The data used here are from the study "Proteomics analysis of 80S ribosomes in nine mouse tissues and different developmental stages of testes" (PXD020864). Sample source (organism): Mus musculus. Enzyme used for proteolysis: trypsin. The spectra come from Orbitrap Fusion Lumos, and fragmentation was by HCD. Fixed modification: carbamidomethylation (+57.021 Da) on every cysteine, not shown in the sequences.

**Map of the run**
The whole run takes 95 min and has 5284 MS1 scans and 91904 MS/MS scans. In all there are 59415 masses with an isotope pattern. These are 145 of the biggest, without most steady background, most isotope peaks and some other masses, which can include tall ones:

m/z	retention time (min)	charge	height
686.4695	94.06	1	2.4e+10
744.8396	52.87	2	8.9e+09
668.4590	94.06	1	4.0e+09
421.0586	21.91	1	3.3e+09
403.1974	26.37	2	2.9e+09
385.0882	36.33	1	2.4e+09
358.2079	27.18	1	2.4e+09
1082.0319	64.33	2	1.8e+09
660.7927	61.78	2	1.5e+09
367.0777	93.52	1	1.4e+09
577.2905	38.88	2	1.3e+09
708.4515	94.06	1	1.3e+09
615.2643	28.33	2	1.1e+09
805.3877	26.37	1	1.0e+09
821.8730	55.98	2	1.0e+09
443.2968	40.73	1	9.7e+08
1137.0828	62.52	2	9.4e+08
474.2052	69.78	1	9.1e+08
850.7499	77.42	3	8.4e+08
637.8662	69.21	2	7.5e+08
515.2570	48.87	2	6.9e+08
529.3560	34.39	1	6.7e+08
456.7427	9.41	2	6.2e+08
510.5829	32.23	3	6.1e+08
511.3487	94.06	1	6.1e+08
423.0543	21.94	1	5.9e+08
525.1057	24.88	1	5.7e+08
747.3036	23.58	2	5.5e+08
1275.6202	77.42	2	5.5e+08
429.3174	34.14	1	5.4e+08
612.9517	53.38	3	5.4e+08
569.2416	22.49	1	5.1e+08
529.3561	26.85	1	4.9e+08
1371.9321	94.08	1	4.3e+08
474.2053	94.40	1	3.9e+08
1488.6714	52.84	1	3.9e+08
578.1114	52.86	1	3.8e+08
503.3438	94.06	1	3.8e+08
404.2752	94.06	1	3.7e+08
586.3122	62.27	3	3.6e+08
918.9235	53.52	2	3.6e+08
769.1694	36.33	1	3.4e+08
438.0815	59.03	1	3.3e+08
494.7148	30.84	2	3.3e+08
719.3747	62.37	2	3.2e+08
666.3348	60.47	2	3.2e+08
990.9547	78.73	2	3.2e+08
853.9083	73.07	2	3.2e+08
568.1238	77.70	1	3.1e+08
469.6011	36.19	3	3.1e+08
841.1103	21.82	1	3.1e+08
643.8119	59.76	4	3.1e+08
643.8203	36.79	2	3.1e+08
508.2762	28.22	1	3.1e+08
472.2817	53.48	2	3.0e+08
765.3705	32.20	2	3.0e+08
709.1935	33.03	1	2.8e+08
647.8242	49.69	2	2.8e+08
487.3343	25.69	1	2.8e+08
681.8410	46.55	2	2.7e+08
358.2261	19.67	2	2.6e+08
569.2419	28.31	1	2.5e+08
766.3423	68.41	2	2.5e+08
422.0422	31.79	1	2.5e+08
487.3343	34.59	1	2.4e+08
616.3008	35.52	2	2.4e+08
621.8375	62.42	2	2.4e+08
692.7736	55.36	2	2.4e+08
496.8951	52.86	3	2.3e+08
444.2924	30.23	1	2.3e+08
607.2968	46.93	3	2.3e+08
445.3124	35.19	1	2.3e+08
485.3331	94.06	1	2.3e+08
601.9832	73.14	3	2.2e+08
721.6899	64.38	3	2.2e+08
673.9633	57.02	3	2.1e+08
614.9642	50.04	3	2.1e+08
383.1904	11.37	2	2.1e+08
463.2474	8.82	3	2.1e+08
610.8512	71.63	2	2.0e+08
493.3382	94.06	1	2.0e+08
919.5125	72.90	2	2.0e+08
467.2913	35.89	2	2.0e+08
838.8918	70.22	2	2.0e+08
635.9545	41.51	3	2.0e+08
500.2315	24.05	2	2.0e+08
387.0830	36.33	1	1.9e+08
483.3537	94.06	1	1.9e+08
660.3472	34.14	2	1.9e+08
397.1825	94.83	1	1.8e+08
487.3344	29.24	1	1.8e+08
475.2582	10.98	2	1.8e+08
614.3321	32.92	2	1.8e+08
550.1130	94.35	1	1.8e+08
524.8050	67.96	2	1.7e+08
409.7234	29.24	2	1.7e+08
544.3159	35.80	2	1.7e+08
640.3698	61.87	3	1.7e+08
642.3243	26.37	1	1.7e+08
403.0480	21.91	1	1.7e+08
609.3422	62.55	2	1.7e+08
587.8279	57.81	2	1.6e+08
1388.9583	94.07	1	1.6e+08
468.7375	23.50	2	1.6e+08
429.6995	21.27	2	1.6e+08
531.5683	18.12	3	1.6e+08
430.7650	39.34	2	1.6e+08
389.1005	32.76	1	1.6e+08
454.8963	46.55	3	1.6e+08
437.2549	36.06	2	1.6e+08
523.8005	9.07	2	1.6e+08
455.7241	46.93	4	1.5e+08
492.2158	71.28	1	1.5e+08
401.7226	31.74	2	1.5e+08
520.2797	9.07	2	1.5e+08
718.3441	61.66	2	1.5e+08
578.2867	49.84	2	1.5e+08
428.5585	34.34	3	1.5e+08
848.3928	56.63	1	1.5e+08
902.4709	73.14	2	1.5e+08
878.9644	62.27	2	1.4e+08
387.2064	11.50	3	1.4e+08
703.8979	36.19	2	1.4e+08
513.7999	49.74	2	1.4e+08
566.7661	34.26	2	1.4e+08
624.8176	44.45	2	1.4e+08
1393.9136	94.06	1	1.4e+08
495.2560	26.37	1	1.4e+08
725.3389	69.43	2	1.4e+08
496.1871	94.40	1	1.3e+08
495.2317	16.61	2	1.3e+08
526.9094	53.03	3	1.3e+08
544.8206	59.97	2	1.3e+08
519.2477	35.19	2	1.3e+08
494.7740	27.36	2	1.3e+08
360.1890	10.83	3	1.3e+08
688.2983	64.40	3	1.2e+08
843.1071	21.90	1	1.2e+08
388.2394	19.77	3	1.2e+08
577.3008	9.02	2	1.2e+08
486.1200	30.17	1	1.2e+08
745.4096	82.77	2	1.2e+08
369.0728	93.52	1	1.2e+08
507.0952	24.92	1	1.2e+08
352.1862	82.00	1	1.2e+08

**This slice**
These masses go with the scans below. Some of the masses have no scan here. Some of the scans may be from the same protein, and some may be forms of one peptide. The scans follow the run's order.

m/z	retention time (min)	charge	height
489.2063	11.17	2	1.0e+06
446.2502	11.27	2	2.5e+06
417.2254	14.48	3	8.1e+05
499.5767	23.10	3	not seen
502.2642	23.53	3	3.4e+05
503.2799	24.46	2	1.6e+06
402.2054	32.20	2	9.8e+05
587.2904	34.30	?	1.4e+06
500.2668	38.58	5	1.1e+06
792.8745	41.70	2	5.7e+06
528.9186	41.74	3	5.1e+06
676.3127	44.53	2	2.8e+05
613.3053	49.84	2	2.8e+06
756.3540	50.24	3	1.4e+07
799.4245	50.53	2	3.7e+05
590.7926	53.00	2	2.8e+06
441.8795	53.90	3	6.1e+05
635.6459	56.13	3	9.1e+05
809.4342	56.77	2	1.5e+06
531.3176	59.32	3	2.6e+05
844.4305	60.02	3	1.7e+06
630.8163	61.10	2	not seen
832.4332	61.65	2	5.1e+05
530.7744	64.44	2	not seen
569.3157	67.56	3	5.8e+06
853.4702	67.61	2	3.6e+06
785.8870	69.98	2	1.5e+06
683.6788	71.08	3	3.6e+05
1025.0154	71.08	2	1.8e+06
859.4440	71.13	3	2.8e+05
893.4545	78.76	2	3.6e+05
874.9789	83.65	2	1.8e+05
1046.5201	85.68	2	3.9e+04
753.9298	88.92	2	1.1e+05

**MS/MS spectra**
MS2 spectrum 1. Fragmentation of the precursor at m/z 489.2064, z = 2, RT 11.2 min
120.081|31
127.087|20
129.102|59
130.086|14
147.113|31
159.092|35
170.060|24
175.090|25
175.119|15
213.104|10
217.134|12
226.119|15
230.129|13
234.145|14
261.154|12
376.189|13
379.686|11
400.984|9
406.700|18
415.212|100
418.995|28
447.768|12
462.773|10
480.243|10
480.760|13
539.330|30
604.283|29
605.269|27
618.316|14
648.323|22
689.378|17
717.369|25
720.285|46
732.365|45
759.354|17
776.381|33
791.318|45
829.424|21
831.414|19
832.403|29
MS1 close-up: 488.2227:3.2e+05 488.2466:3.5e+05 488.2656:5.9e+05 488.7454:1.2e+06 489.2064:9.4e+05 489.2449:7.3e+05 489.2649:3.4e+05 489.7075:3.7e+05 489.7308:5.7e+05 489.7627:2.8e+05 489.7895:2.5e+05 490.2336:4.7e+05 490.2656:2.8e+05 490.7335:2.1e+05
Putative peptide: WADNDNSR - 99%
Source protein: Glutamyl aminopeptidase (Enpep, P16406)
Peak annotations:
- 720.285: y_6
- 791.318: y_7
- 159.092: W immonium
- 605.269: y_5
- 175.119: y_1
- 376.189: y_3
- 230.129: a_2

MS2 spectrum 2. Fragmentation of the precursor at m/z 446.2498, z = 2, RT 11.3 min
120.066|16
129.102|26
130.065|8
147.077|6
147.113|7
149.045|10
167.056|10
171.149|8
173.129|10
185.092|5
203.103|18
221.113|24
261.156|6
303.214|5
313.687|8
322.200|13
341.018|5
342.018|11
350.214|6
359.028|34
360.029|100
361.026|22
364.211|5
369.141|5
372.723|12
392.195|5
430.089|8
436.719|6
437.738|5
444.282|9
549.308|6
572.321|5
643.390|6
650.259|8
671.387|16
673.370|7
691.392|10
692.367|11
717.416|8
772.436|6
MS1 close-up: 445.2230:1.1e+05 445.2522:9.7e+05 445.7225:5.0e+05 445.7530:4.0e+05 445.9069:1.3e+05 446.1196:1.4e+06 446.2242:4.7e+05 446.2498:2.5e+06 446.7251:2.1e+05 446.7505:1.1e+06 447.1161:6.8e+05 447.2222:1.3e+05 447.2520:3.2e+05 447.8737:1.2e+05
Putative peptide: KKEWVTT - 95%
Source protein: Acyl-coenzyme A synthetase ACSM3, mitochondrial (Acsm3, Q3UNX5)
Peak annotations:
- 221.113: y_2
- 203.103: y_2-H2O
- 671.387: b_5
- 120.066: y_1
- 643.390: a_5
- 772.436: b_6
- 437.738: prec-NH3 2+
- 572.321: b_4

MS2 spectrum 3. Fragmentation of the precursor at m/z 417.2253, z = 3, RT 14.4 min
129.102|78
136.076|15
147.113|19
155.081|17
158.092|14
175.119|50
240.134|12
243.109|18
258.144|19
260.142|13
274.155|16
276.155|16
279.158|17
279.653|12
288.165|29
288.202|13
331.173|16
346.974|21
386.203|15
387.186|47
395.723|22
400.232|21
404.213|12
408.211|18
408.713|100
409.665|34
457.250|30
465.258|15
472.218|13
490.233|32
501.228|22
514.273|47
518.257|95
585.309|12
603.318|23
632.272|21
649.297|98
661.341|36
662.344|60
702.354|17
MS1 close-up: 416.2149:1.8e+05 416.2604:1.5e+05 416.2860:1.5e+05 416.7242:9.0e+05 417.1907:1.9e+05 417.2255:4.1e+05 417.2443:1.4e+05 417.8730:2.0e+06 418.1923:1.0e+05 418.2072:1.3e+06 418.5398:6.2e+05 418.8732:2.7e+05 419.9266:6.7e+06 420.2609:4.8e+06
Putative peptide: unidentified

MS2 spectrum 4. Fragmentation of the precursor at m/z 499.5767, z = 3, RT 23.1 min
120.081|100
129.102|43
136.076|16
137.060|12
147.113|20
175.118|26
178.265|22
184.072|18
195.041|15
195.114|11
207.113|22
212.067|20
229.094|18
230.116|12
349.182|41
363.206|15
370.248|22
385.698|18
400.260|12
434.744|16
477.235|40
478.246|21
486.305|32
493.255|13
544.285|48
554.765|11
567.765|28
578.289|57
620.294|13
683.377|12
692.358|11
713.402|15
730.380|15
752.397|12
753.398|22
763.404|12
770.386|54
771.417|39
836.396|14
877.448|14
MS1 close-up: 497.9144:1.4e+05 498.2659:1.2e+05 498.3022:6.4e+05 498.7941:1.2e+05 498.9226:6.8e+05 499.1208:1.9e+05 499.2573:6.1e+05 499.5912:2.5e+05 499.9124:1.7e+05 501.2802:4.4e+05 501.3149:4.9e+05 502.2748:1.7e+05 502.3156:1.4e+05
Putative peptide: KSFPCFDEPNKK - 90%
Source protein: Glutamyl aminopeptidase (Enpep, P16406)
Peak annotations:
- 120.081: F immonium
- 129.102: y_1-H2O
- 486.305: y_4
- 567.765: y_9 2+
- 147.113: y_1
- 363.206: b_3
- 730.380: y_6
- 877.448: y_7
- 620.294: b_5

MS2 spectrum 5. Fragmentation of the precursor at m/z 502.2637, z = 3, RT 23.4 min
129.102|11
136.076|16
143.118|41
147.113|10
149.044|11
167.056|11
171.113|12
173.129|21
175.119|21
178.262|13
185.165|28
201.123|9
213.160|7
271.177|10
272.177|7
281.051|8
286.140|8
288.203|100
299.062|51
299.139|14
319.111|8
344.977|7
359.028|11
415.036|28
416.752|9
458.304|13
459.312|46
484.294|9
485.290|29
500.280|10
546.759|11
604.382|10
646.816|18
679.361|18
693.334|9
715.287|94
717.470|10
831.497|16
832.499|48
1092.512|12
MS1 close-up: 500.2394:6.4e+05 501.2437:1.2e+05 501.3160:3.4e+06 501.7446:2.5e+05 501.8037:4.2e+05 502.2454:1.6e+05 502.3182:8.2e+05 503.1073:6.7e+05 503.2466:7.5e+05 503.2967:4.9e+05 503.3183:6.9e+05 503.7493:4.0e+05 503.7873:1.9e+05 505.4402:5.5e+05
Putative peptide: VITVDGNICSGKNK - 90%
Source protein: NADH dehydrogenase [ubiquinone] 1 alpha subcomplex subunit 10, mitochondrial (Ndufa10, Q99LC3)
Peak annotations:
- 185.165: a_2
- 646.816: y_12 2+
- 1092.512: y_10
- 129.102: y_1-H2O
- 546.759: y_10 2+
- 147.113: y_1
- 693.334: y_6
- 213.160: b_2

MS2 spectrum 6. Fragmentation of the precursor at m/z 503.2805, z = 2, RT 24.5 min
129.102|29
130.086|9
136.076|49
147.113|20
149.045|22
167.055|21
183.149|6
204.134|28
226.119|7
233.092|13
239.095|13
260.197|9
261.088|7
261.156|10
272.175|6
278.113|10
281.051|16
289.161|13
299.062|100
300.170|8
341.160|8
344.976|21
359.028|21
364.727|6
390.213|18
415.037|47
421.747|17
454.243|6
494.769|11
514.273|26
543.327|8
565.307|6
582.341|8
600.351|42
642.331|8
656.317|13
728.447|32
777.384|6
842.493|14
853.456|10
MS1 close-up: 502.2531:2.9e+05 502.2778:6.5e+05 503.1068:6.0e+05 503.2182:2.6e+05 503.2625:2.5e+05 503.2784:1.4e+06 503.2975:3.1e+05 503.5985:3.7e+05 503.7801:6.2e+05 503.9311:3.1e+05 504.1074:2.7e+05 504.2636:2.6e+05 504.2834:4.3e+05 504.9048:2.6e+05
Putative peptide: YNKGPWLK - 99%
Source protein: NADH dehydrogenase [ubiquinone] 1 alpha subcomplex subunit 10, mitochondrial (Ndufa10, Q99LC3)
Peak annotations:
- 136.076: Y immonium
- 600.351: y_5
- 728.447: y_6
- 129.102: y_1-H2O
- 147.113: y_1
- 421.747: y_7 2+
- 842.493: y_7
- 494.769: prec-NH3 2+
- 278.113: b_2
- 130.086: y_1-NH3
- 260.197: y_2
- 543.327: y_4
- 341.160: int. GPW
- 261.088: b_2-NH3
- 454.243: int. GPWL
- 364.727: y_6 2+

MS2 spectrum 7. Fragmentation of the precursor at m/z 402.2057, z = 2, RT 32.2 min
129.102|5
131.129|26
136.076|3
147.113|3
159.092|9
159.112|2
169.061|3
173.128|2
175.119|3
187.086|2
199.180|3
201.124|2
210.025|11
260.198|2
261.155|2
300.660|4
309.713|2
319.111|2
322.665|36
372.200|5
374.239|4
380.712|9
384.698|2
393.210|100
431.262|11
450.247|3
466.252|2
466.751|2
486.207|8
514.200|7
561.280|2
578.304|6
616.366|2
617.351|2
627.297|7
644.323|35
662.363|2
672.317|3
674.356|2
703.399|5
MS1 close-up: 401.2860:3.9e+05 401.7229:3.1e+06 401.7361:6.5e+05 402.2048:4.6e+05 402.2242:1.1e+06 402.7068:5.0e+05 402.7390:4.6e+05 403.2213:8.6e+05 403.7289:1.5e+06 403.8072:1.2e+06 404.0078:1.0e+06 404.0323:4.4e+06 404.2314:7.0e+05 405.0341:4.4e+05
Putative peptide: EGWGNLK - 90%
Source protein: Acyl-coenzyme A synthetase ACSM3, mitochondrial (Acsm3, Q3UNX5)
Peak annotations:
- 431.262: y_4
- 159.092: W immonium
- 129.102: y_1-H2O
- 374.239: y_3
- 300.660: y_5-NH3 2+
- 147.113: y_1
- 169.061: b_2-H2O
- 260.198: y_2
- 617.351: y_5
- 674.356: y_6

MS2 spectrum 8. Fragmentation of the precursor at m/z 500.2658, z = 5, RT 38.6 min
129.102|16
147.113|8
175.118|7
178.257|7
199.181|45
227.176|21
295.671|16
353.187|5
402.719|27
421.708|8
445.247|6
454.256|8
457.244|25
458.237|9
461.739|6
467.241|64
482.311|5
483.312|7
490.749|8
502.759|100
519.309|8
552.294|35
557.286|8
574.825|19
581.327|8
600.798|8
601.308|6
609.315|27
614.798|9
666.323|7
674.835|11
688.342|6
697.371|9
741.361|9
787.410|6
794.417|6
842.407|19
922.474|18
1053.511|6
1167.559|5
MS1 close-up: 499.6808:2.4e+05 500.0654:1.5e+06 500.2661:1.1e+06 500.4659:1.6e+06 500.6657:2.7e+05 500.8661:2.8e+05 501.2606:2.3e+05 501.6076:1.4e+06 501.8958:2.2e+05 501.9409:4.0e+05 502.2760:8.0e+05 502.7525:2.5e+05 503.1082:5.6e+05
Putative peptide: IIAAKDHASIQMNVAEVDRTTGR isolated at M+1 - 99%
Source protein: Small ribosomal subunit protein eS21 (Rps21, Q9CQR2)
Peak annotations:
- 502.759: y_9 2+
- 467.241: y_8 2+
- 199.181: a_2
- 552.294: y_10 2+
- 609.315: y_11 2+
- 402.719: y_7 2+
- 227.176: b_2
- 574.825: b_11 2+
- 295.671: y_5 2+
- 674.835: y_12 2+
- 458.237: y_8-H2O 2+
- 697.371: b_13 2+
- 600.798: y_11-NH3 2+
- 454.256: b_9 2+
- 175.118: y_1
- 666.323: y_12-NH3 2+
- 445.247: b_9-H2O 2+
- 787.410: y_7-NH3
- 688.342: y_6-NH3
- 353.187: y_6 2+

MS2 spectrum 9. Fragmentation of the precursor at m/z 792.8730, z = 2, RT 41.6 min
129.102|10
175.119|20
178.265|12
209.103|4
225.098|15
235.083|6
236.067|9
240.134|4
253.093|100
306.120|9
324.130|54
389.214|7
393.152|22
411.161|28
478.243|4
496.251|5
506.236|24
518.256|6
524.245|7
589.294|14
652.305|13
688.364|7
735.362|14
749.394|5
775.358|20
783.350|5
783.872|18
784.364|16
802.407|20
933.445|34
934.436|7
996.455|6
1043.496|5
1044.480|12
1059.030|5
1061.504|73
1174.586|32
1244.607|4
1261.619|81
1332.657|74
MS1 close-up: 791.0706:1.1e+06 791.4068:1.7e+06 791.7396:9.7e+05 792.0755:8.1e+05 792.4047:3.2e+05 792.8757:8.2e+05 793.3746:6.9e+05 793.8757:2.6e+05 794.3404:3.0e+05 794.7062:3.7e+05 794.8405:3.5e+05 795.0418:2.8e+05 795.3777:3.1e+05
Putative peptide: DHASIQMNVAEVDR - 99%
Source protein: Small ribosomal subunit protein eS21 (Rps21, Q9CQR2)
Peak annotations:
- 253.093: b_2
- 1261.619: y_11
- 1332.657: y_12
- 1061.504: y_9
- 324.130: b_3
- 933.445: y_8
- 1174.586: y_10
- 411.161: b_4
- 506.236: b_5-H2O
- 393.152: b_4-H2O
- 802.407: y_7
- 175.119: y_1
- 783.872: prec-H2O 2+
- 784.364: prec-NH3 2+
- 225.098: a_2
- 589.294: y_5
- 735.362: y_13 2+
- 652.305: b_6
- 1044.480: y_9-NH3
- 306.120: b_3-H2O
- 524.245: b_5
- 389.214: y_3
- 688.364: y_6
- 235.083: b_2-H2O
- 518.256: y_4
- 996.455: b_9
- 496.251: a_5
- 1043.496: y_9-H2O
- 783.350: b_7
- 209.103: int. HA

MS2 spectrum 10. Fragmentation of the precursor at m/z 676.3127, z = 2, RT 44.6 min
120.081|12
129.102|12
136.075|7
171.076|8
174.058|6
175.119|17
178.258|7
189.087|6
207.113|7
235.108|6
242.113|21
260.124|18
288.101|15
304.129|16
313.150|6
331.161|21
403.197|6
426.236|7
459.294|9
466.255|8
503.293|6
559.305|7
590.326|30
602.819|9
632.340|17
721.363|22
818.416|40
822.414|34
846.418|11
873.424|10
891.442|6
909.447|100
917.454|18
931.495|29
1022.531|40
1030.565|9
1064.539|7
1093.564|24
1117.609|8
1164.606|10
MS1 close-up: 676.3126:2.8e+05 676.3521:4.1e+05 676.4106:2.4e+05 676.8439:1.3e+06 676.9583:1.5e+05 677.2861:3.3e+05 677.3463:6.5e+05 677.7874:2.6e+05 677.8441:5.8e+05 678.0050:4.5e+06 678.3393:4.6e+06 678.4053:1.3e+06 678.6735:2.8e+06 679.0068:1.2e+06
Putative peptide: (+42.01)-MNFAEEEPSKK - 90%
Source protein: Glutamyl aminopeptidase (Enpep, P16406)
Peak annotations:
- 917.454: y_8
- 288.101: b_2
- 120.081: F immonium
- 129.102: y_1-H2O
- 846.418: y_7
- 459.294: y_4
- 174.058: b_1
Likely interfering peptide: TSAALSTMGSAISR [z=2] - y_1 175.119, b_2 189.087, b_3 260.124, b_4 331.161, y_6 590.326, y_7 721.363, y_8 822.414, y_9 909.447, y_10 1022.531, y_11 1093.564, y_12 1164.606

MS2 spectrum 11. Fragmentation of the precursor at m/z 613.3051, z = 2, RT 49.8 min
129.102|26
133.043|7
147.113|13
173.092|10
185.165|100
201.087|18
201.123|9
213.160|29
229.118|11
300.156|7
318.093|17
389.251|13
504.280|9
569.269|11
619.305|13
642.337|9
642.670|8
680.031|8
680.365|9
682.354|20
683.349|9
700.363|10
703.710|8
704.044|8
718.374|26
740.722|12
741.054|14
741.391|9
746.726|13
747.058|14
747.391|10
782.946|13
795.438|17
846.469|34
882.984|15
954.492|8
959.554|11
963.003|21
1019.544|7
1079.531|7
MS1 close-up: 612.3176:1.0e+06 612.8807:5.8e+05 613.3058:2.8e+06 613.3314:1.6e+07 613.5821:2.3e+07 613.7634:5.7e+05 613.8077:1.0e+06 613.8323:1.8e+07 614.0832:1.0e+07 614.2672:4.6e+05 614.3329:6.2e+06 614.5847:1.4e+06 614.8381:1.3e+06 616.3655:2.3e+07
Putative peptide: SDDIILSSGYR - 90%
Source protein: Acyl-coenzyme A synthetase ACSM3, mitochondrial (Acsm3, Q3UNX5)
Peak annotations:
- 682.354: y_6
- 795.438: y_7
- 318.093: b_3
- 569.269: y_5

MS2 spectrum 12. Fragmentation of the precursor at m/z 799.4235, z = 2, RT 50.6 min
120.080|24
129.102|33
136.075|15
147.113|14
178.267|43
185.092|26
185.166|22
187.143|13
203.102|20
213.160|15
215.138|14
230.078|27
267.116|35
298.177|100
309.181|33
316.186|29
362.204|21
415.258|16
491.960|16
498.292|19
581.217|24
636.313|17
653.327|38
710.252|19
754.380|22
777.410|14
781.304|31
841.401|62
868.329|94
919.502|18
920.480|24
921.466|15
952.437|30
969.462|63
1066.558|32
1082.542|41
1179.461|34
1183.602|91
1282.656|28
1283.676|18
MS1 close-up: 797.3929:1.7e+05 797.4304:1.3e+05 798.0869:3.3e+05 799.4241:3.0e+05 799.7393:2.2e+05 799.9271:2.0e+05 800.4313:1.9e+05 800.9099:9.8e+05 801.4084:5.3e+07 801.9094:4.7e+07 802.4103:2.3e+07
Putative peptide: TTLVTIQSTGSFSQK - 99%
Source protein: Murinoglobulin-1 (Mug1, P28665)
Peak annotations:
- 298.177: b_3-H2O
- 1183.602: y_11
- 969.462: y_9
- 841.401: y_8
- 1082.542: y_10
- 653.327: y_6
- 129.102: y_1-H2O
- 952.437: y_9-NH3
- 316.186: b_3
- 1282.656: y_12
- 185.092: b_2-H2O
- 120.080: F immonium
- 754.380: y_7
- 185.166: int. LV-CO
- 362.204: y_3
- 203.102: b_2
- 498.292: b_5-H2O
- 415.258: b_4
- 213.160: int. LV
- 215.138: int. TL
- 147.113: y_1
- 187.143: int. TL-CO

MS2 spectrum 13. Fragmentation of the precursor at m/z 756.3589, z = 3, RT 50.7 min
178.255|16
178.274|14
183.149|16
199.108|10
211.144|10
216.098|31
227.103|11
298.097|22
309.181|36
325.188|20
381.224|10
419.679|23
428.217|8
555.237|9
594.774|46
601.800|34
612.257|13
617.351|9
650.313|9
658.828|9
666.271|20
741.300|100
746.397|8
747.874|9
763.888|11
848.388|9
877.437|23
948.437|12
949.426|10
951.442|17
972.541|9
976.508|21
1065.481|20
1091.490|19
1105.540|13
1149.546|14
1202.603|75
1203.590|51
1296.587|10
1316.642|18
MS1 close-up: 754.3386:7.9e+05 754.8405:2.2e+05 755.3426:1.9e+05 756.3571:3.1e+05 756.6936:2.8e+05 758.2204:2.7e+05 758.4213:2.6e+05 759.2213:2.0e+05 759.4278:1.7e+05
Putative peptide: HCVSAGEPINPEVMEQWRK - 99%
Source protein: Acyl-coenzyme A synthetase ACSM3, mitochondrial (Acsm3, Q3UNX5)
Peak annotations:
- 741.300: b_7
- 1202.603: y_9
- 309.181: y_4 2+
- 601.800: y_9 2+
- 216.098: int. SAG
- 419.679: b_8 2+
- 877.437: y_6
- 298.097: b_2
- 976.508: y_7
- 325.188: int. PIN
- 1065.481: b_10
- 1316.642: y_10
- 951.442: b_9
- 183.149: int. PI-CO
- 1105.540: y_8
- 612.257: b_6
- 763.888: y_12 2+
- 227.103: int. EP
- 199.108: int. EP-CO
- 211.144: int. PI
- 617.351: y_4
- 650.313: y_10-NH3 2+
- 658.828: y_10 2+
- 555.237: b_5
- 746.397: y_5

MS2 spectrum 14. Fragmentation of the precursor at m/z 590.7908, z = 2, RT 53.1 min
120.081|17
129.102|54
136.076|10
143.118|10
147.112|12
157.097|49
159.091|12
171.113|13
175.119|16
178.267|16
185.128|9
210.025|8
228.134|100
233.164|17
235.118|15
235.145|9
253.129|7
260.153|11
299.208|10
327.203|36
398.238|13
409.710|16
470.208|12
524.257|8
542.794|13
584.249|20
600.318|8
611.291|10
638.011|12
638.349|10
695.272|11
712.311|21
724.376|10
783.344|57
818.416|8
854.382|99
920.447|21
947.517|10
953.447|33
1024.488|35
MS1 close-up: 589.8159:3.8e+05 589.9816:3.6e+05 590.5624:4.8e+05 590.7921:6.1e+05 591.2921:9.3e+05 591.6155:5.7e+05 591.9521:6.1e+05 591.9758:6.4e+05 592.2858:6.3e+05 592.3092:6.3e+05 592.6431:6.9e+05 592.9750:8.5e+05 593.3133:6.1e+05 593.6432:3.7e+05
Putative peptide: (+43.01)-IAVAAQNCYK - 90%
Source protein: Triosephosphate isomerase (Tpi1, P17751)
Peak annotations:
- 228.134: b_2
- 854.382: y_7
- 783.344: y_6
- 129.102: a_1
- 157.097: b_1
- 327.203: b_3
- 1024.488: y_9
- 953.447: y_8
- 712.311: y_5
- 584.249: y_4
- 171.113: int. AV
- 398.238: b_4
- 147.112: y_1
- 470.208: y_3
- 299.208: a_3
- 136.076: Y immonium
- 143.118: int. AV-CO

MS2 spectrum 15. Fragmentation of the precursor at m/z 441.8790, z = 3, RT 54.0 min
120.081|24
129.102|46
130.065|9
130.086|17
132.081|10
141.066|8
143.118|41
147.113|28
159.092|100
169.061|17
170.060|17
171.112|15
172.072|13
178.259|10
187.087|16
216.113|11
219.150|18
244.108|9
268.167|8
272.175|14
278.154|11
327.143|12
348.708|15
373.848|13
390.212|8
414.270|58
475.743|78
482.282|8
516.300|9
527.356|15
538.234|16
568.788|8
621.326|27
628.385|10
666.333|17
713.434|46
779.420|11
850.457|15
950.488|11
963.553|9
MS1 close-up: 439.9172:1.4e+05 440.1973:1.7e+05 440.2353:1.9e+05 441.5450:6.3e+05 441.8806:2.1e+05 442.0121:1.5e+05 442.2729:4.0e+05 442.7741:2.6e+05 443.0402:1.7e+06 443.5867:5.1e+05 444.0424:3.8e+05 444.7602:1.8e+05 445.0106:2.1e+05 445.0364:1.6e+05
Putative peptide: EGWGNLKEMMK isolated at M+1 - 99%
Source protein: Acyl-coenzyme A synthetase ACSM3, mitochondrial (Acsm3, Q3UNX5)
Peak annotations:
- 159.092: W immonium
- 475.743: y_8 2+
- 129.102: y_1-H2O
- 147.113: y_1
- 169.061: b_2-H2O
- 666.333: y_5
- 130.086: y_1-NH3
- 538.234: y_4
- 278.154: y_2
- 779.420: y_6
- 950.488: y_8
- 390.212: y_6 2+
- 568.788: y_9 2+

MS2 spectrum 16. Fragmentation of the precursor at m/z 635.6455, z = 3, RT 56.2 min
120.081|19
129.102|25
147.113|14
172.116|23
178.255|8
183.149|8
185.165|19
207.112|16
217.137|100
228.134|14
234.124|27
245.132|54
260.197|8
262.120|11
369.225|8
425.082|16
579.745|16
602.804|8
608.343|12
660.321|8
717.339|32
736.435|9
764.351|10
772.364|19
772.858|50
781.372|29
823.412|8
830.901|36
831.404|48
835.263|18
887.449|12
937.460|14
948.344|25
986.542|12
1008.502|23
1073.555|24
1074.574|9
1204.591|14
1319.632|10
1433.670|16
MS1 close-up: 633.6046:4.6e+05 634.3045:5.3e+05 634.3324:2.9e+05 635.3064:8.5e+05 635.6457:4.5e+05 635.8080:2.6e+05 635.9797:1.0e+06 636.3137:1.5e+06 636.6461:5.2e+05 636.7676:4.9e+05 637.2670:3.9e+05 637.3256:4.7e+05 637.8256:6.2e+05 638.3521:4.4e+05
Putative peptide: MLVQNDMSSYKFNSLK - 99%
Source protein: Acyl-coenzyme A synthetase ACSM3, mitochondrial (Acsm3, Q3UNX5)
Peak annotations:
- 217.137: a_2
- 245.132: b_2
- 772.858: y_13-NH3 2+
- 831.404: y_14 2+ isotope
- 830.901: y_14 2+
- 717.339: y_12 2+
- 781.372: y_13 2+
- 234.124: int. FN-CO
- 129.102: y_1-H2O
- 1073.555: y_9
- 120.081: F immonium
- 772.364: y_13-H2O 2+
- 1433.670: y_12
- 147.113: y_1
- 1204.591: y_10
- 228.134: int. VQ
- 986.542: y_8
- 608.343: y_5
- 887.449: y_15 2+
- 262.120: int. FN
- 1319.632: y_11
- 736.435: y_6
- 660.321: y_11 2+
- 260.197: y_2
- 602.804: y_10 2+

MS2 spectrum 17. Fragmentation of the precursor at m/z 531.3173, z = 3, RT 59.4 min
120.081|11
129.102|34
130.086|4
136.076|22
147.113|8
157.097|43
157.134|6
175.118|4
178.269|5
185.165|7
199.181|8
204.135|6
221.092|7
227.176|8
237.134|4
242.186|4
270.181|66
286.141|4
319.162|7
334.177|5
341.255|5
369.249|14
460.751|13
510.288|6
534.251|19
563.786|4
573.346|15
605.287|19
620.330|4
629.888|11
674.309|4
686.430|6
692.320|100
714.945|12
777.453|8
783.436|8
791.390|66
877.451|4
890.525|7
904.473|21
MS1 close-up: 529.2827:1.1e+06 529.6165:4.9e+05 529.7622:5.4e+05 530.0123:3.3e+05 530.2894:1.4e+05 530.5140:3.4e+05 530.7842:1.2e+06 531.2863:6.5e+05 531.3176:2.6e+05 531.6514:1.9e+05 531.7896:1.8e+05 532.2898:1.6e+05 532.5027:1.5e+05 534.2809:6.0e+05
Putative peptide: YGLLAAILGDKTTKK - 99%
Source protein: NADH dehydrogenase [ubiquinone] 1 alpha subcomplex subunit 10, mitochondrial (Ndufa10, Q99LC3)
Peak annotations:
- 129.102: y_1-H2O
- 136.076: Y immonium
- 573.346: y_11 2+
- 714.945: y_14 2+
- 629.888: y_12 2+
- 777.453: y_7
- 147.113: y_1
- 221.092: b_2
- 890.525: y_8
- 686.430: y_13 2+
- 334.177: b_3
- 130.086: y_1-NH3

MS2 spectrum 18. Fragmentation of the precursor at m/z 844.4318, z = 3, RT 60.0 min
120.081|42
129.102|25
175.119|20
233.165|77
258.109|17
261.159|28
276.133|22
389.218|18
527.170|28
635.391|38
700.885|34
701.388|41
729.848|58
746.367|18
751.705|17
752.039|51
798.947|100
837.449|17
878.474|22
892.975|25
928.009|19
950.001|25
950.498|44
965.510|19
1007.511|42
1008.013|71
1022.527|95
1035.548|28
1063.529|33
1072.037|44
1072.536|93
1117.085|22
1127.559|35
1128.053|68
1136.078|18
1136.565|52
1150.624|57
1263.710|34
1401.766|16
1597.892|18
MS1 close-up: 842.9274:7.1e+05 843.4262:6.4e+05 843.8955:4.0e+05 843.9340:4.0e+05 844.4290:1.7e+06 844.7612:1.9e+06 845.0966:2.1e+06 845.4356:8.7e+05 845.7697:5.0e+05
Putative peptide: LFQEDNGMPVHLKGGASDALLYR - 90%
Source protein: Cytochrome c oxidase subunit 7A2, mitochondrial (Cox7a2, P48771)
Peak annotations:
- 798.947: y_15 2+
- 1022.527: y_10
- 1072.536: y_20 2+ isotope
- 233.165: a_2
- 1008.013: y_19 2+ isotope
- 1128.053: y_21-NH3 2+ isotope
- 1150.624: y_11
- 950.498: y_18 2+ isotope
- 1072.037: y_20 2+
- 120.081: F immonium
- 1007.511: y_19 2+
- 701.388: y_13 2+ isotope
- 635.391: y_5
- 1127.559: y_21-NH3 2+
- 700.885: y_13 2+
- 1263.710: y_12
- 1063.529: y_20-NH3 2+
- 261.159: b_2
- 950.001: y_18 2+
- 892.975: y_17 2+
- 276.133: int. FQ
- 175.119: y_1
- 965.510: y_9
- 1136.078: y_21 2+
- 746.367: b_13-H2O 2+
- 389.218: b_3
- 837.449: y_7
- 258.109: int. QE

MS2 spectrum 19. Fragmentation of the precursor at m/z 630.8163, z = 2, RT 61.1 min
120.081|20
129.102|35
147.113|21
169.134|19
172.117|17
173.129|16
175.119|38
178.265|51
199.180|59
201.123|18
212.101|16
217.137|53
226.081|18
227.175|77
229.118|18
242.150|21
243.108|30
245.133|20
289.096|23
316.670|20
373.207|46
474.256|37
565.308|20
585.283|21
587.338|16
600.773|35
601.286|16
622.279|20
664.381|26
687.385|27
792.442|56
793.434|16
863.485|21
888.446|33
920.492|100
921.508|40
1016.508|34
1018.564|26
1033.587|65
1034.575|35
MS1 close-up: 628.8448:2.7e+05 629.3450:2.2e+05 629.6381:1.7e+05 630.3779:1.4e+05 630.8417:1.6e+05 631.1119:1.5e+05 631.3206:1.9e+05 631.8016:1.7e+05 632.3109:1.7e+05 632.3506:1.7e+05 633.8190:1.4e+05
Putative peptide: MLQDWITPEK - 99%
Source protein: Glutamyl aminopeptidase (Enpep, P16406)
Peak annotations:
- 217.137: a_2
- 373.207: y_3
- 474.256: y_4
- 129.102: y_1-H2O
- 1016.508: y_8
- 888.446: b_7
- 147.113: y_1
- 565.308: y_9 2+
- 245.133: b_2
- 587.338: y_5
Likely interfering peptide: LLLGAGAVAYGVR [z=2] - y_1 175.119, b_2 227.175, y_6 664.381, y_8 792.442, y_10 920.492, y_11 1033.587

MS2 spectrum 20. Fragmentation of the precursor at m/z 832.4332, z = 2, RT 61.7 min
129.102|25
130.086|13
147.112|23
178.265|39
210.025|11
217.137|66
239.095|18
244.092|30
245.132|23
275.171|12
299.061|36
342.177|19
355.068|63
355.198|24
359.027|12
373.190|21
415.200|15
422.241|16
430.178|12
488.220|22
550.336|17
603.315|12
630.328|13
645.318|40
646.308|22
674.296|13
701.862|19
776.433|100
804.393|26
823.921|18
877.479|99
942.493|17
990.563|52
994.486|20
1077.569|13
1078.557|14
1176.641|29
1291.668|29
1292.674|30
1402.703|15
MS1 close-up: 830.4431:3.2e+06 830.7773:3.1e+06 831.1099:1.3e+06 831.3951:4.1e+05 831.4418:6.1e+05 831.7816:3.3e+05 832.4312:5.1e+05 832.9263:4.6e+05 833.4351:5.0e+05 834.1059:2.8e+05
Relative to scan 19, the neutral mass is about 403.23 Da heavier. Shared peaks include scan 19's b_2 and y_1. Moved by the same mass: that scan's y_3 to 776.433 (y_6 here), y_4 to 877.479 (y_7 here), y_5 to 990.563 (y_8 here).
Putative peptide: MLQDWITPEKFQK - 90%
Source protein: Glutamyl aminopeptidase (Enpep, P16406)
Peak annotations:
- 776.433: y_6
- 877.479: y_7
- 217.137: a_2
- 990.563: y_8
- 244.092: int. QD
- 1292.674: y_10 isotope
- 1291.668: y_10
- 1176.641: y_9
- 129.102: y_1-H2O
- 355.198: int. PEK
- 147.112: y_1
- 245.132: b_2
- 488.220: b_4
- 373.190: b_3
- 701.862: y_11-NH3 2+
- 823.921: prec-NH3 2+
- 550.336: y_4
- 422.241: y_3
- 415.200: int. DWI
- 1402.703: y_11-NH3
- 630.328: int. PEKFQ
- 130.086: y_1-NH3
- 674.296: b_5
- 275.171: y_2

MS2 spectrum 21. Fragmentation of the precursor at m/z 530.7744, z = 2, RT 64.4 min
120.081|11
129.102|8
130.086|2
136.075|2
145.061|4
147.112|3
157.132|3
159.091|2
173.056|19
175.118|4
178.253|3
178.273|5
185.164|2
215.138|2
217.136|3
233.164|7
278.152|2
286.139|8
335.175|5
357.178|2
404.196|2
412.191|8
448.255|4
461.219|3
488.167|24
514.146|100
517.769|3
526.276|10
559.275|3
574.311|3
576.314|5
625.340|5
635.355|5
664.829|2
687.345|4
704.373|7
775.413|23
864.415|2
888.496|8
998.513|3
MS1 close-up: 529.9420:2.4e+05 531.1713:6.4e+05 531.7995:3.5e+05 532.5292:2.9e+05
Putative peptide: (+43.01)-EIAQQLGMK - 90%
Source protein: NADH dehydrogenase [ubiquinone] 1 alpha subcomplex subunit 10, mitochondrial (Ndufa10, Q99LC3)
Peak annotations:
- 775.413: y_7
- 173.056: b_1
- 129.102: y_1-H2O
- 286.139: b_2
- 888.496: y_8
- 704.373: y_6
- 576.314: y_5
- 335.175: y_3
- 145.061: a_1
- 687.345: y_6-NH3
- 448.255: y_4
- 147.112: y_1
- 278.152: y_2
- 357.178: b_3
- 130.086: y_1-NH3

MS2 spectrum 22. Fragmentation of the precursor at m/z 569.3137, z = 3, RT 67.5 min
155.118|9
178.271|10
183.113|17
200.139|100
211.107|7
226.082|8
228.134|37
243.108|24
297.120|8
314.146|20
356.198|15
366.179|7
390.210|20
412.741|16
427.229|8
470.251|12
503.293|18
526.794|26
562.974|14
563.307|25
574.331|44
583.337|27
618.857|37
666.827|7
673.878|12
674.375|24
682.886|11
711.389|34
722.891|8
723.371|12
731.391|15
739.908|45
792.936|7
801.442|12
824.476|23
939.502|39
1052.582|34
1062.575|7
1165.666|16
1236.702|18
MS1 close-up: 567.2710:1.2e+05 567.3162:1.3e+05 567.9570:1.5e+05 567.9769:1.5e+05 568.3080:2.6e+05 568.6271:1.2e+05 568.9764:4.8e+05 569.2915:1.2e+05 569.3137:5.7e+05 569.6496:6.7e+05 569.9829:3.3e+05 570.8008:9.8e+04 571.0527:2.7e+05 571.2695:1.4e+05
Putative peptide: NLNQALLDLHALGSAR - 99%
Source protein: Ferritin light chain 1 (Ftl1, P29391)
Peak annotations:
- 200.139: a_2
- 739.908: y_14 2+
- 574.331: y_6
- 939.502: y_9
- 228.134: b_2
- 618.857: y_12 2+
- 1052.582: y_10
- 711.389: y_7
- 583.337: y_11 2+
- 526.794: y_10 2+
- 563.307: prec-H2O 3+
- 674.375: y_13-NH3 2+
- 243.108: int. NQ
- 824.476: y_8
- 390.210: y_4
- 314.146: int. NQA
- 503.293: y_5
- 1236.702: y_12
- 1165.666: y_11
- 412.741: y_8 2+
- 356.198: y_7 2+
- 731.391: y_14-NH3 2+
- 470.251: y_9 2+
- 673.878: y_13-H2O 2+
- 682.886: y_13 2+
- 427.229: int. LNQA
- 366.179: int. DLH
- 211.107: b_2-NH3

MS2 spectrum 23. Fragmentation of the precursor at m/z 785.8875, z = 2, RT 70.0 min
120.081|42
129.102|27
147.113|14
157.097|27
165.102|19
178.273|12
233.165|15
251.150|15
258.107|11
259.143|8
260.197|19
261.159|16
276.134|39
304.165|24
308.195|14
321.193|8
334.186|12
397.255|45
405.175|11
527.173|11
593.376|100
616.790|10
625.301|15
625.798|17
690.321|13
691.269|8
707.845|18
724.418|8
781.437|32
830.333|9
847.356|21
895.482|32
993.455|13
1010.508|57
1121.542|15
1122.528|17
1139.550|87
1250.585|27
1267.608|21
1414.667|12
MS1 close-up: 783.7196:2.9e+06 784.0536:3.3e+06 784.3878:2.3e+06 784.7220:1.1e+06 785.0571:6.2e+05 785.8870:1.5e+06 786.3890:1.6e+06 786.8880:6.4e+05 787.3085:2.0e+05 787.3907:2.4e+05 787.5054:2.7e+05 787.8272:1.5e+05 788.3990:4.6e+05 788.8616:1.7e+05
Putative peptide: (+43.01)-LFQEDNGMPVHLK - 85%
Source protein: Cytochrome c oxidase subunit 7A2, mitochondrial (Cox7a2, P48771)
Peak annotations:
- 593.376: y_5
- 1139.550: y_10
- 1010.508: y_9
- 397.255: y_3
- 120.081: F immonium
- 276.134: int. FQ
- 895.482: y_8
- 781.437: y_7
- 157.097: b_1
- 129.102: a_1
- 1250.585: y_11-NH3
- 304.165: b_2
- 847.356: b_7
- 1267.608: y_11
- 260.197: y_2
- 707.845: y_12 2+
- 1122.528: y_10-NH3
- 625.798: y_11-NH3 2+
- 251.150: int. HL
- 625.301: y_11-H2O 2+
- 1121.542: y_10-H2O
- 147.113: y_1
- 334.186: int. PVH
- 1414.667: y_12
- 405.175: int. FQE
- 258.107: int. QE
- 830.333: b_7-NH3
- 724.418: y_6

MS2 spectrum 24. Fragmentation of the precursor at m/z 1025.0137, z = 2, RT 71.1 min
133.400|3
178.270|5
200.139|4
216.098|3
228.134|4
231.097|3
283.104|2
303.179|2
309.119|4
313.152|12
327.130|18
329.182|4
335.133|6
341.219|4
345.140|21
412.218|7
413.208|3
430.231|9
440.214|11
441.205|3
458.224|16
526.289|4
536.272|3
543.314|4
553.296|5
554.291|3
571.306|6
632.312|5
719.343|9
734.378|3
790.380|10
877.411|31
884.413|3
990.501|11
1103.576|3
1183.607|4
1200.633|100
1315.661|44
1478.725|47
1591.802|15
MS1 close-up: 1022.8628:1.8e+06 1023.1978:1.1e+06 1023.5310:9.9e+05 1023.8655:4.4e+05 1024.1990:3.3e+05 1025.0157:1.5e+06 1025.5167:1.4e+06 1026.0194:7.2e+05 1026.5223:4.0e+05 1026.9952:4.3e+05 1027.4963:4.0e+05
Putative peptide: ETNLLYDPLLSASSNQQR - 99%
Source protein: Glutamyl aminopeptidase (Enpep, P16406)
Peak annotations:
- 1200.633: y_11
- 1478.725: y_13
- 1315.661: y_12
- 877.411: y_8
- 345.140: b_3
- 327.130: b_3-H2O
- 458.224: b_4
- 1591.802: y_14
- 440.214: b_4-H2O
- 990.501: y_9
- 790.380: y_7
- 719.343: y_6
- 430.231: a_4
- 571.306: b_5
- 553.296: b_5-H2O
- 632.312: y_5
- 1183.607: y_11-NH3
- 543.314: a_5
- 341.219: int. NLL
- 228.134: int. NL
- 200.139: int. NL-CO
- 329.182: int. TNL
- 1103.576: y_10
- 216.098: int. TN
- 734.378: b_6
- 231.097: b_2
- 303.179: y_2

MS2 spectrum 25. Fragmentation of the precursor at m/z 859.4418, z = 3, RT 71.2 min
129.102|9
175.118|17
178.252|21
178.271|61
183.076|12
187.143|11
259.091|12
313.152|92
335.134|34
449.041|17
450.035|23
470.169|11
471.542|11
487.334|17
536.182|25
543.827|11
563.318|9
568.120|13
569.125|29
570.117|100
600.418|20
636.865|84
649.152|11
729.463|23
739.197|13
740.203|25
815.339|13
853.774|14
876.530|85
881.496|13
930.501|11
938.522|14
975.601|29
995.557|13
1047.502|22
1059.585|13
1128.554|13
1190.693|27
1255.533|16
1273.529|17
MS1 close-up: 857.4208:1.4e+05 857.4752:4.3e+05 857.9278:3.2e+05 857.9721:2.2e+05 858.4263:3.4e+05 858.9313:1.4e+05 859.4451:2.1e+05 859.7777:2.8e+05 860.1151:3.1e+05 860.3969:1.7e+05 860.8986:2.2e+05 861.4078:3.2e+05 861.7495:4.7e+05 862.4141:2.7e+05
Putative peptide: EAEEENLNKSEISQVFEIALKR - 90%
Source protein: Double-stranded RNA-binding protein Staufen homolog 1 (Stau1, Q9Z108)
Peak annotations:
- 876.530: y_7
- 975.601: y_8
- 1190.693: y_10
- 729.463: y_6
- 600.418: y_5
- 487.334: y_4
- 175.118: y_1
- 1255.533: b_11-H2O
- 853.774: prec-NH3 3+
- 1059.585: y_18 2+
- 1128.554: b_20-H2O 2+
- 815.339: b_7
- 881.496: y_15 2+
- 183.076: b_2-H2O
- 543.827: y_9-NH3 2+

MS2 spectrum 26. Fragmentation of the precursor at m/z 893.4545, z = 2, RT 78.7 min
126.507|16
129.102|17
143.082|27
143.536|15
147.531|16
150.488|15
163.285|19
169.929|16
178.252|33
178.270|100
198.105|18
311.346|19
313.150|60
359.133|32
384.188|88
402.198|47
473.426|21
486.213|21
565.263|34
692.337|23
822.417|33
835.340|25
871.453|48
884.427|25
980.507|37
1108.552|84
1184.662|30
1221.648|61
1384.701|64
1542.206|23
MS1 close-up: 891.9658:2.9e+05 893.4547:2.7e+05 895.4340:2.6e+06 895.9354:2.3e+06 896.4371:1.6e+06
Putative peptide: (+43.01)-VTSAYLQDIENAYKK - 40%
Source protein: NADH dehydrogenase [ubiquinone] 1 alpha subcomplex subunit 10, mitochondrial (Ndufa10, Q99LC3), if the peptide is right
Peak annotations:
- 384.188: b_4-H2O
- 1108.552: y_9
- 1384.701: y_11
- 1221.648: y_10
- 313.150: b_3-H2O
- 402.198: b_4
- 980.507: y_8
- 565.263: b_5
- 822.417: y_14 2+
- 143.082: b_1
- 129.102: y_1-H2O

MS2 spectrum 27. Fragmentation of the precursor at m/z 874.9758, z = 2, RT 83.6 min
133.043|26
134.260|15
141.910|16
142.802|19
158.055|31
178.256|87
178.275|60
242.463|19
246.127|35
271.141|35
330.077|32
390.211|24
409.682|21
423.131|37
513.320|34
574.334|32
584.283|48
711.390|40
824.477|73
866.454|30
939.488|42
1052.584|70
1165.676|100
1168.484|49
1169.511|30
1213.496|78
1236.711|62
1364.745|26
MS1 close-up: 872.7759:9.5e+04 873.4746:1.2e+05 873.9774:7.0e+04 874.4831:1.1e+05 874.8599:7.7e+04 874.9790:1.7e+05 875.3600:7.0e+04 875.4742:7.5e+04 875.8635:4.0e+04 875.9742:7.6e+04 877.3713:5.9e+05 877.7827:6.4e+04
Against scan 22, this peptide measures about 43.02 Da heavier. The peaks in common include that scan's y_4, y_6, y_7, y_8, y_9, y_10, y_11 and y_12.
Putative peptide: (+43.01)-NLNQALLDLHALGSAR - 75%
Source protein: Ferritin light chain 1 (Ftl1, P29391), if the peptide is right
Peak annotations:
- 1165.676: y_11
- 824.477: y_8
- 1052.584: y_10
- 1236.711: y_12
- 584.283: b_5
- 939.488: y_9
- 711.390: y_7
- 271.141: b_2
- 574.334: y_6
- 158.055: b_1
- 866.454: prec-NH3 2+
- 1364.745: y_13
- 390.211: y_4

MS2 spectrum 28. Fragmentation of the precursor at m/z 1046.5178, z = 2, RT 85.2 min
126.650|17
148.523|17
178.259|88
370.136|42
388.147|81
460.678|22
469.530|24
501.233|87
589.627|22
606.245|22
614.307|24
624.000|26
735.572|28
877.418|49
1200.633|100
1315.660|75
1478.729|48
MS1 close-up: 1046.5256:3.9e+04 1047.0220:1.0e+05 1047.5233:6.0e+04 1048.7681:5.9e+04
Putative peptide: (+43.01)-ETNLLYDPLLSASSNQQR - 40%
Source protein: Glutamyl aminopeptidase (Enpep, P16406), if the peptide is right
Peak annotations:
- 1200.633: y_11
- 501.233: b_4
- 388.147: b_3
- 1315.660: y_12
- 877.418: y_8
- 1478.729: y_13
- 370.136: b_3-H2O
- 614.307: b_5

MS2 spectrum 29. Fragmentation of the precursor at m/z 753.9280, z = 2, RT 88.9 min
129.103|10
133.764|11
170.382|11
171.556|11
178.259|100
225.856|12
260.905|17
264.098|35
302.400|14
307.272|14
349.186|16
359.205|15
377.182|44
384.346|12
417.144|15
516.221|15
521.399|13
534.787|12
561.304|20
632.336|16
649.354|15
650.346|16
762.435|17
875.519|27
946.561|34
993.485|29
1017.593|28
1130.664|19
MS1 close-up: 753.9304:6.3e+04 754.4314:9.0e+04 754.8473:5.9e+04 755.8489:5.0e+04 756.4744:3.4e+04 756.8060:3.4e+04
Putative peptide: (+43.01)-YGLLAAILGDKTTK - 85%
Source protein: NADH dehydrogenase [ubiquinone] 1 alpha subcomplex subunit 10, mitochondrial (Ndufa10, Q99LC3)
Peak annotations:
- 377.182: b_3
- 264.098: b_2
- 946.561: y_9
- 1017.593: y_10
- 875.519: y_8
- 561.304: b_5
- 762.435: y_7
- 632.336: b_6
- 349.186: a_3
- 649.354: y_6
- 129.103: y_1-H2O

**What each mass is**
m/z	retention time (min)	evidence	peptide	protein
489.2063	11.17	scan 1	WADNDNSR	Enpep
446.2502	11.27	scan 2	KKEWVTT	Acsm3
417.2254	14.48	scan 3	unknown	-
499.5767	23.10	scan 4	KSFPCFDEPNKK	Enpep
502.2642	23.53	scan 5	VITVDGNICSGKNK	Ndufa10
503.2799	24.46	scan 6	YNKGPWLK	Ndufa10
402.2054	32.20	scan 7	EGWGNLK	Acsm3
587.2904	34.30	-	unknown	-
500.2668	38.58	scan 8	IIAAKDHASIQMNVAEVDRTTGR isolated at M+1	Rps21
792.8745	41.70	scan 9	DHASIQMNVAEVDR	Rps21
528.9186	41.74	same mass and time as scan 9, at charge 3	DHASIQMNVAEVDR	Rps21
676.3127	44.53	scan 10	(+42.01)-MNFAEEEPSKK	Enpep
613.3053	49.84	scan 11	SDDIILSSGYR	Acsm3
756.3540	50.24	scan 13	HCVSAGEPINPEVMEQWRK	Acsm3
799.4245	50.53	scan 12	TTLVTIQSTGSFSQK	Mug1
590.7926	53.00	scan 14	(+43.01)-IAVAAQNCYK	Tpi1
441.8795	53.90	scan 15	EGWGNLKEMMK isolated at M+1	Acsm3
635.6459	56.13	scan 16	MLVQNDMSSYKFNSLK	Acsm3
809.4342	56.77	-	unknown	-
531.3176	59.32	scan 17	YGLLAAILGDKTTKK	Ndufa10
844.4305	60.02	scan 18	LFQEDNGMPVHLKGGASDALLYR	Cox7a2
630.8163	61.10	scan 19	MLQDWITPEK	Enpep
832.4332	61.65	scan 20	MLQDWITPEKFQK	Enpep
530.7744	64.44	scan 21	(+43.01)-EIAQQLGMK	Ndufa10
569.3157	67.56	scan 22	NLNQALLDLHALGSAR	Ftl1
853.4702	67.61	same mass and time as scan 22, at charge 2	NLNQALLDLHALGSAR	Ftl1
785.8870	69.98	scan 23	(+43.01)-LFQEDNGMPVHLK	Cox7a2
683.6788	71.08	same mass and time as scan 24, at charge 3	ETNLLYDPLLSASSNQQR	Enpep
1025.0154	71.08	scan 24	ETNLLYDPLLSASSNQQR	Enpep
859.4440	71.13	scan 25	EAEEENLNKSEISQVFEIALKR	Stau1
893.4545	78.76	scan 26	(+43.01)-VTSAYLQDIENAYKK (only a guess)	Ndufa10, if the peptide is right
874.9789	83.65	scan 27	(+43.01)-NLNQALLDLHALGSAR (uncertain)	Ftl1, if the peptide is right
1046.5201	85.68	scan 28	(+43.01)-ETNLLYDPLLSASSNQQR (only a guess)	Enpep, if the peptide is right
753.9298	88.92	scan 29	(+43.01)-YGLLAAILGDKTTK	Ndufa10

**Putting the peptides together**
- Scans 1, 4, 10, 19, 20 and 24: 6 peptides of Glutamyl aminopeptidase (Enpep, P16406). These scans cover residues 1-11, 221-232, 361-378, 480-492 and 577-584 of its 945 residues. Scan 28 may belong here too.
- Scans 2, 7, 11, 13, 15 and 16: 6 peptides of Acyl-coenzyme A synthetase ACSM3, mitochondrial (Acsm3, Q3UNX5). These scans cover residues 197-207, 326-360, 471-481 and 574-580 of its 580 residues.
- Scans 5, 6, 17, 21 and 29: 5 peptides of NADH dehydrogenase [ubiquinone] 1 alpha subcomplex subunit 10, mitochondrial (Ndufa10, Q99LC3). These scans cover residues 38-52, 59-72, 76-84 and 278-285 of its 355 residues. Scan 26 may belong here too.
- Scans 8 and 9: 2 peptides of Small ribosomal subunit protein eS21 (Rps21, Q9CQR2). These scans cover residues 23-45 of its 83 residues.
- Scans 18 and 23: 2 peptides of Cytochrome c oxidase subunit 7A2, mitochondrial (Cox7a2, P48771). These scans cover residues 34-56 of its 83 residues.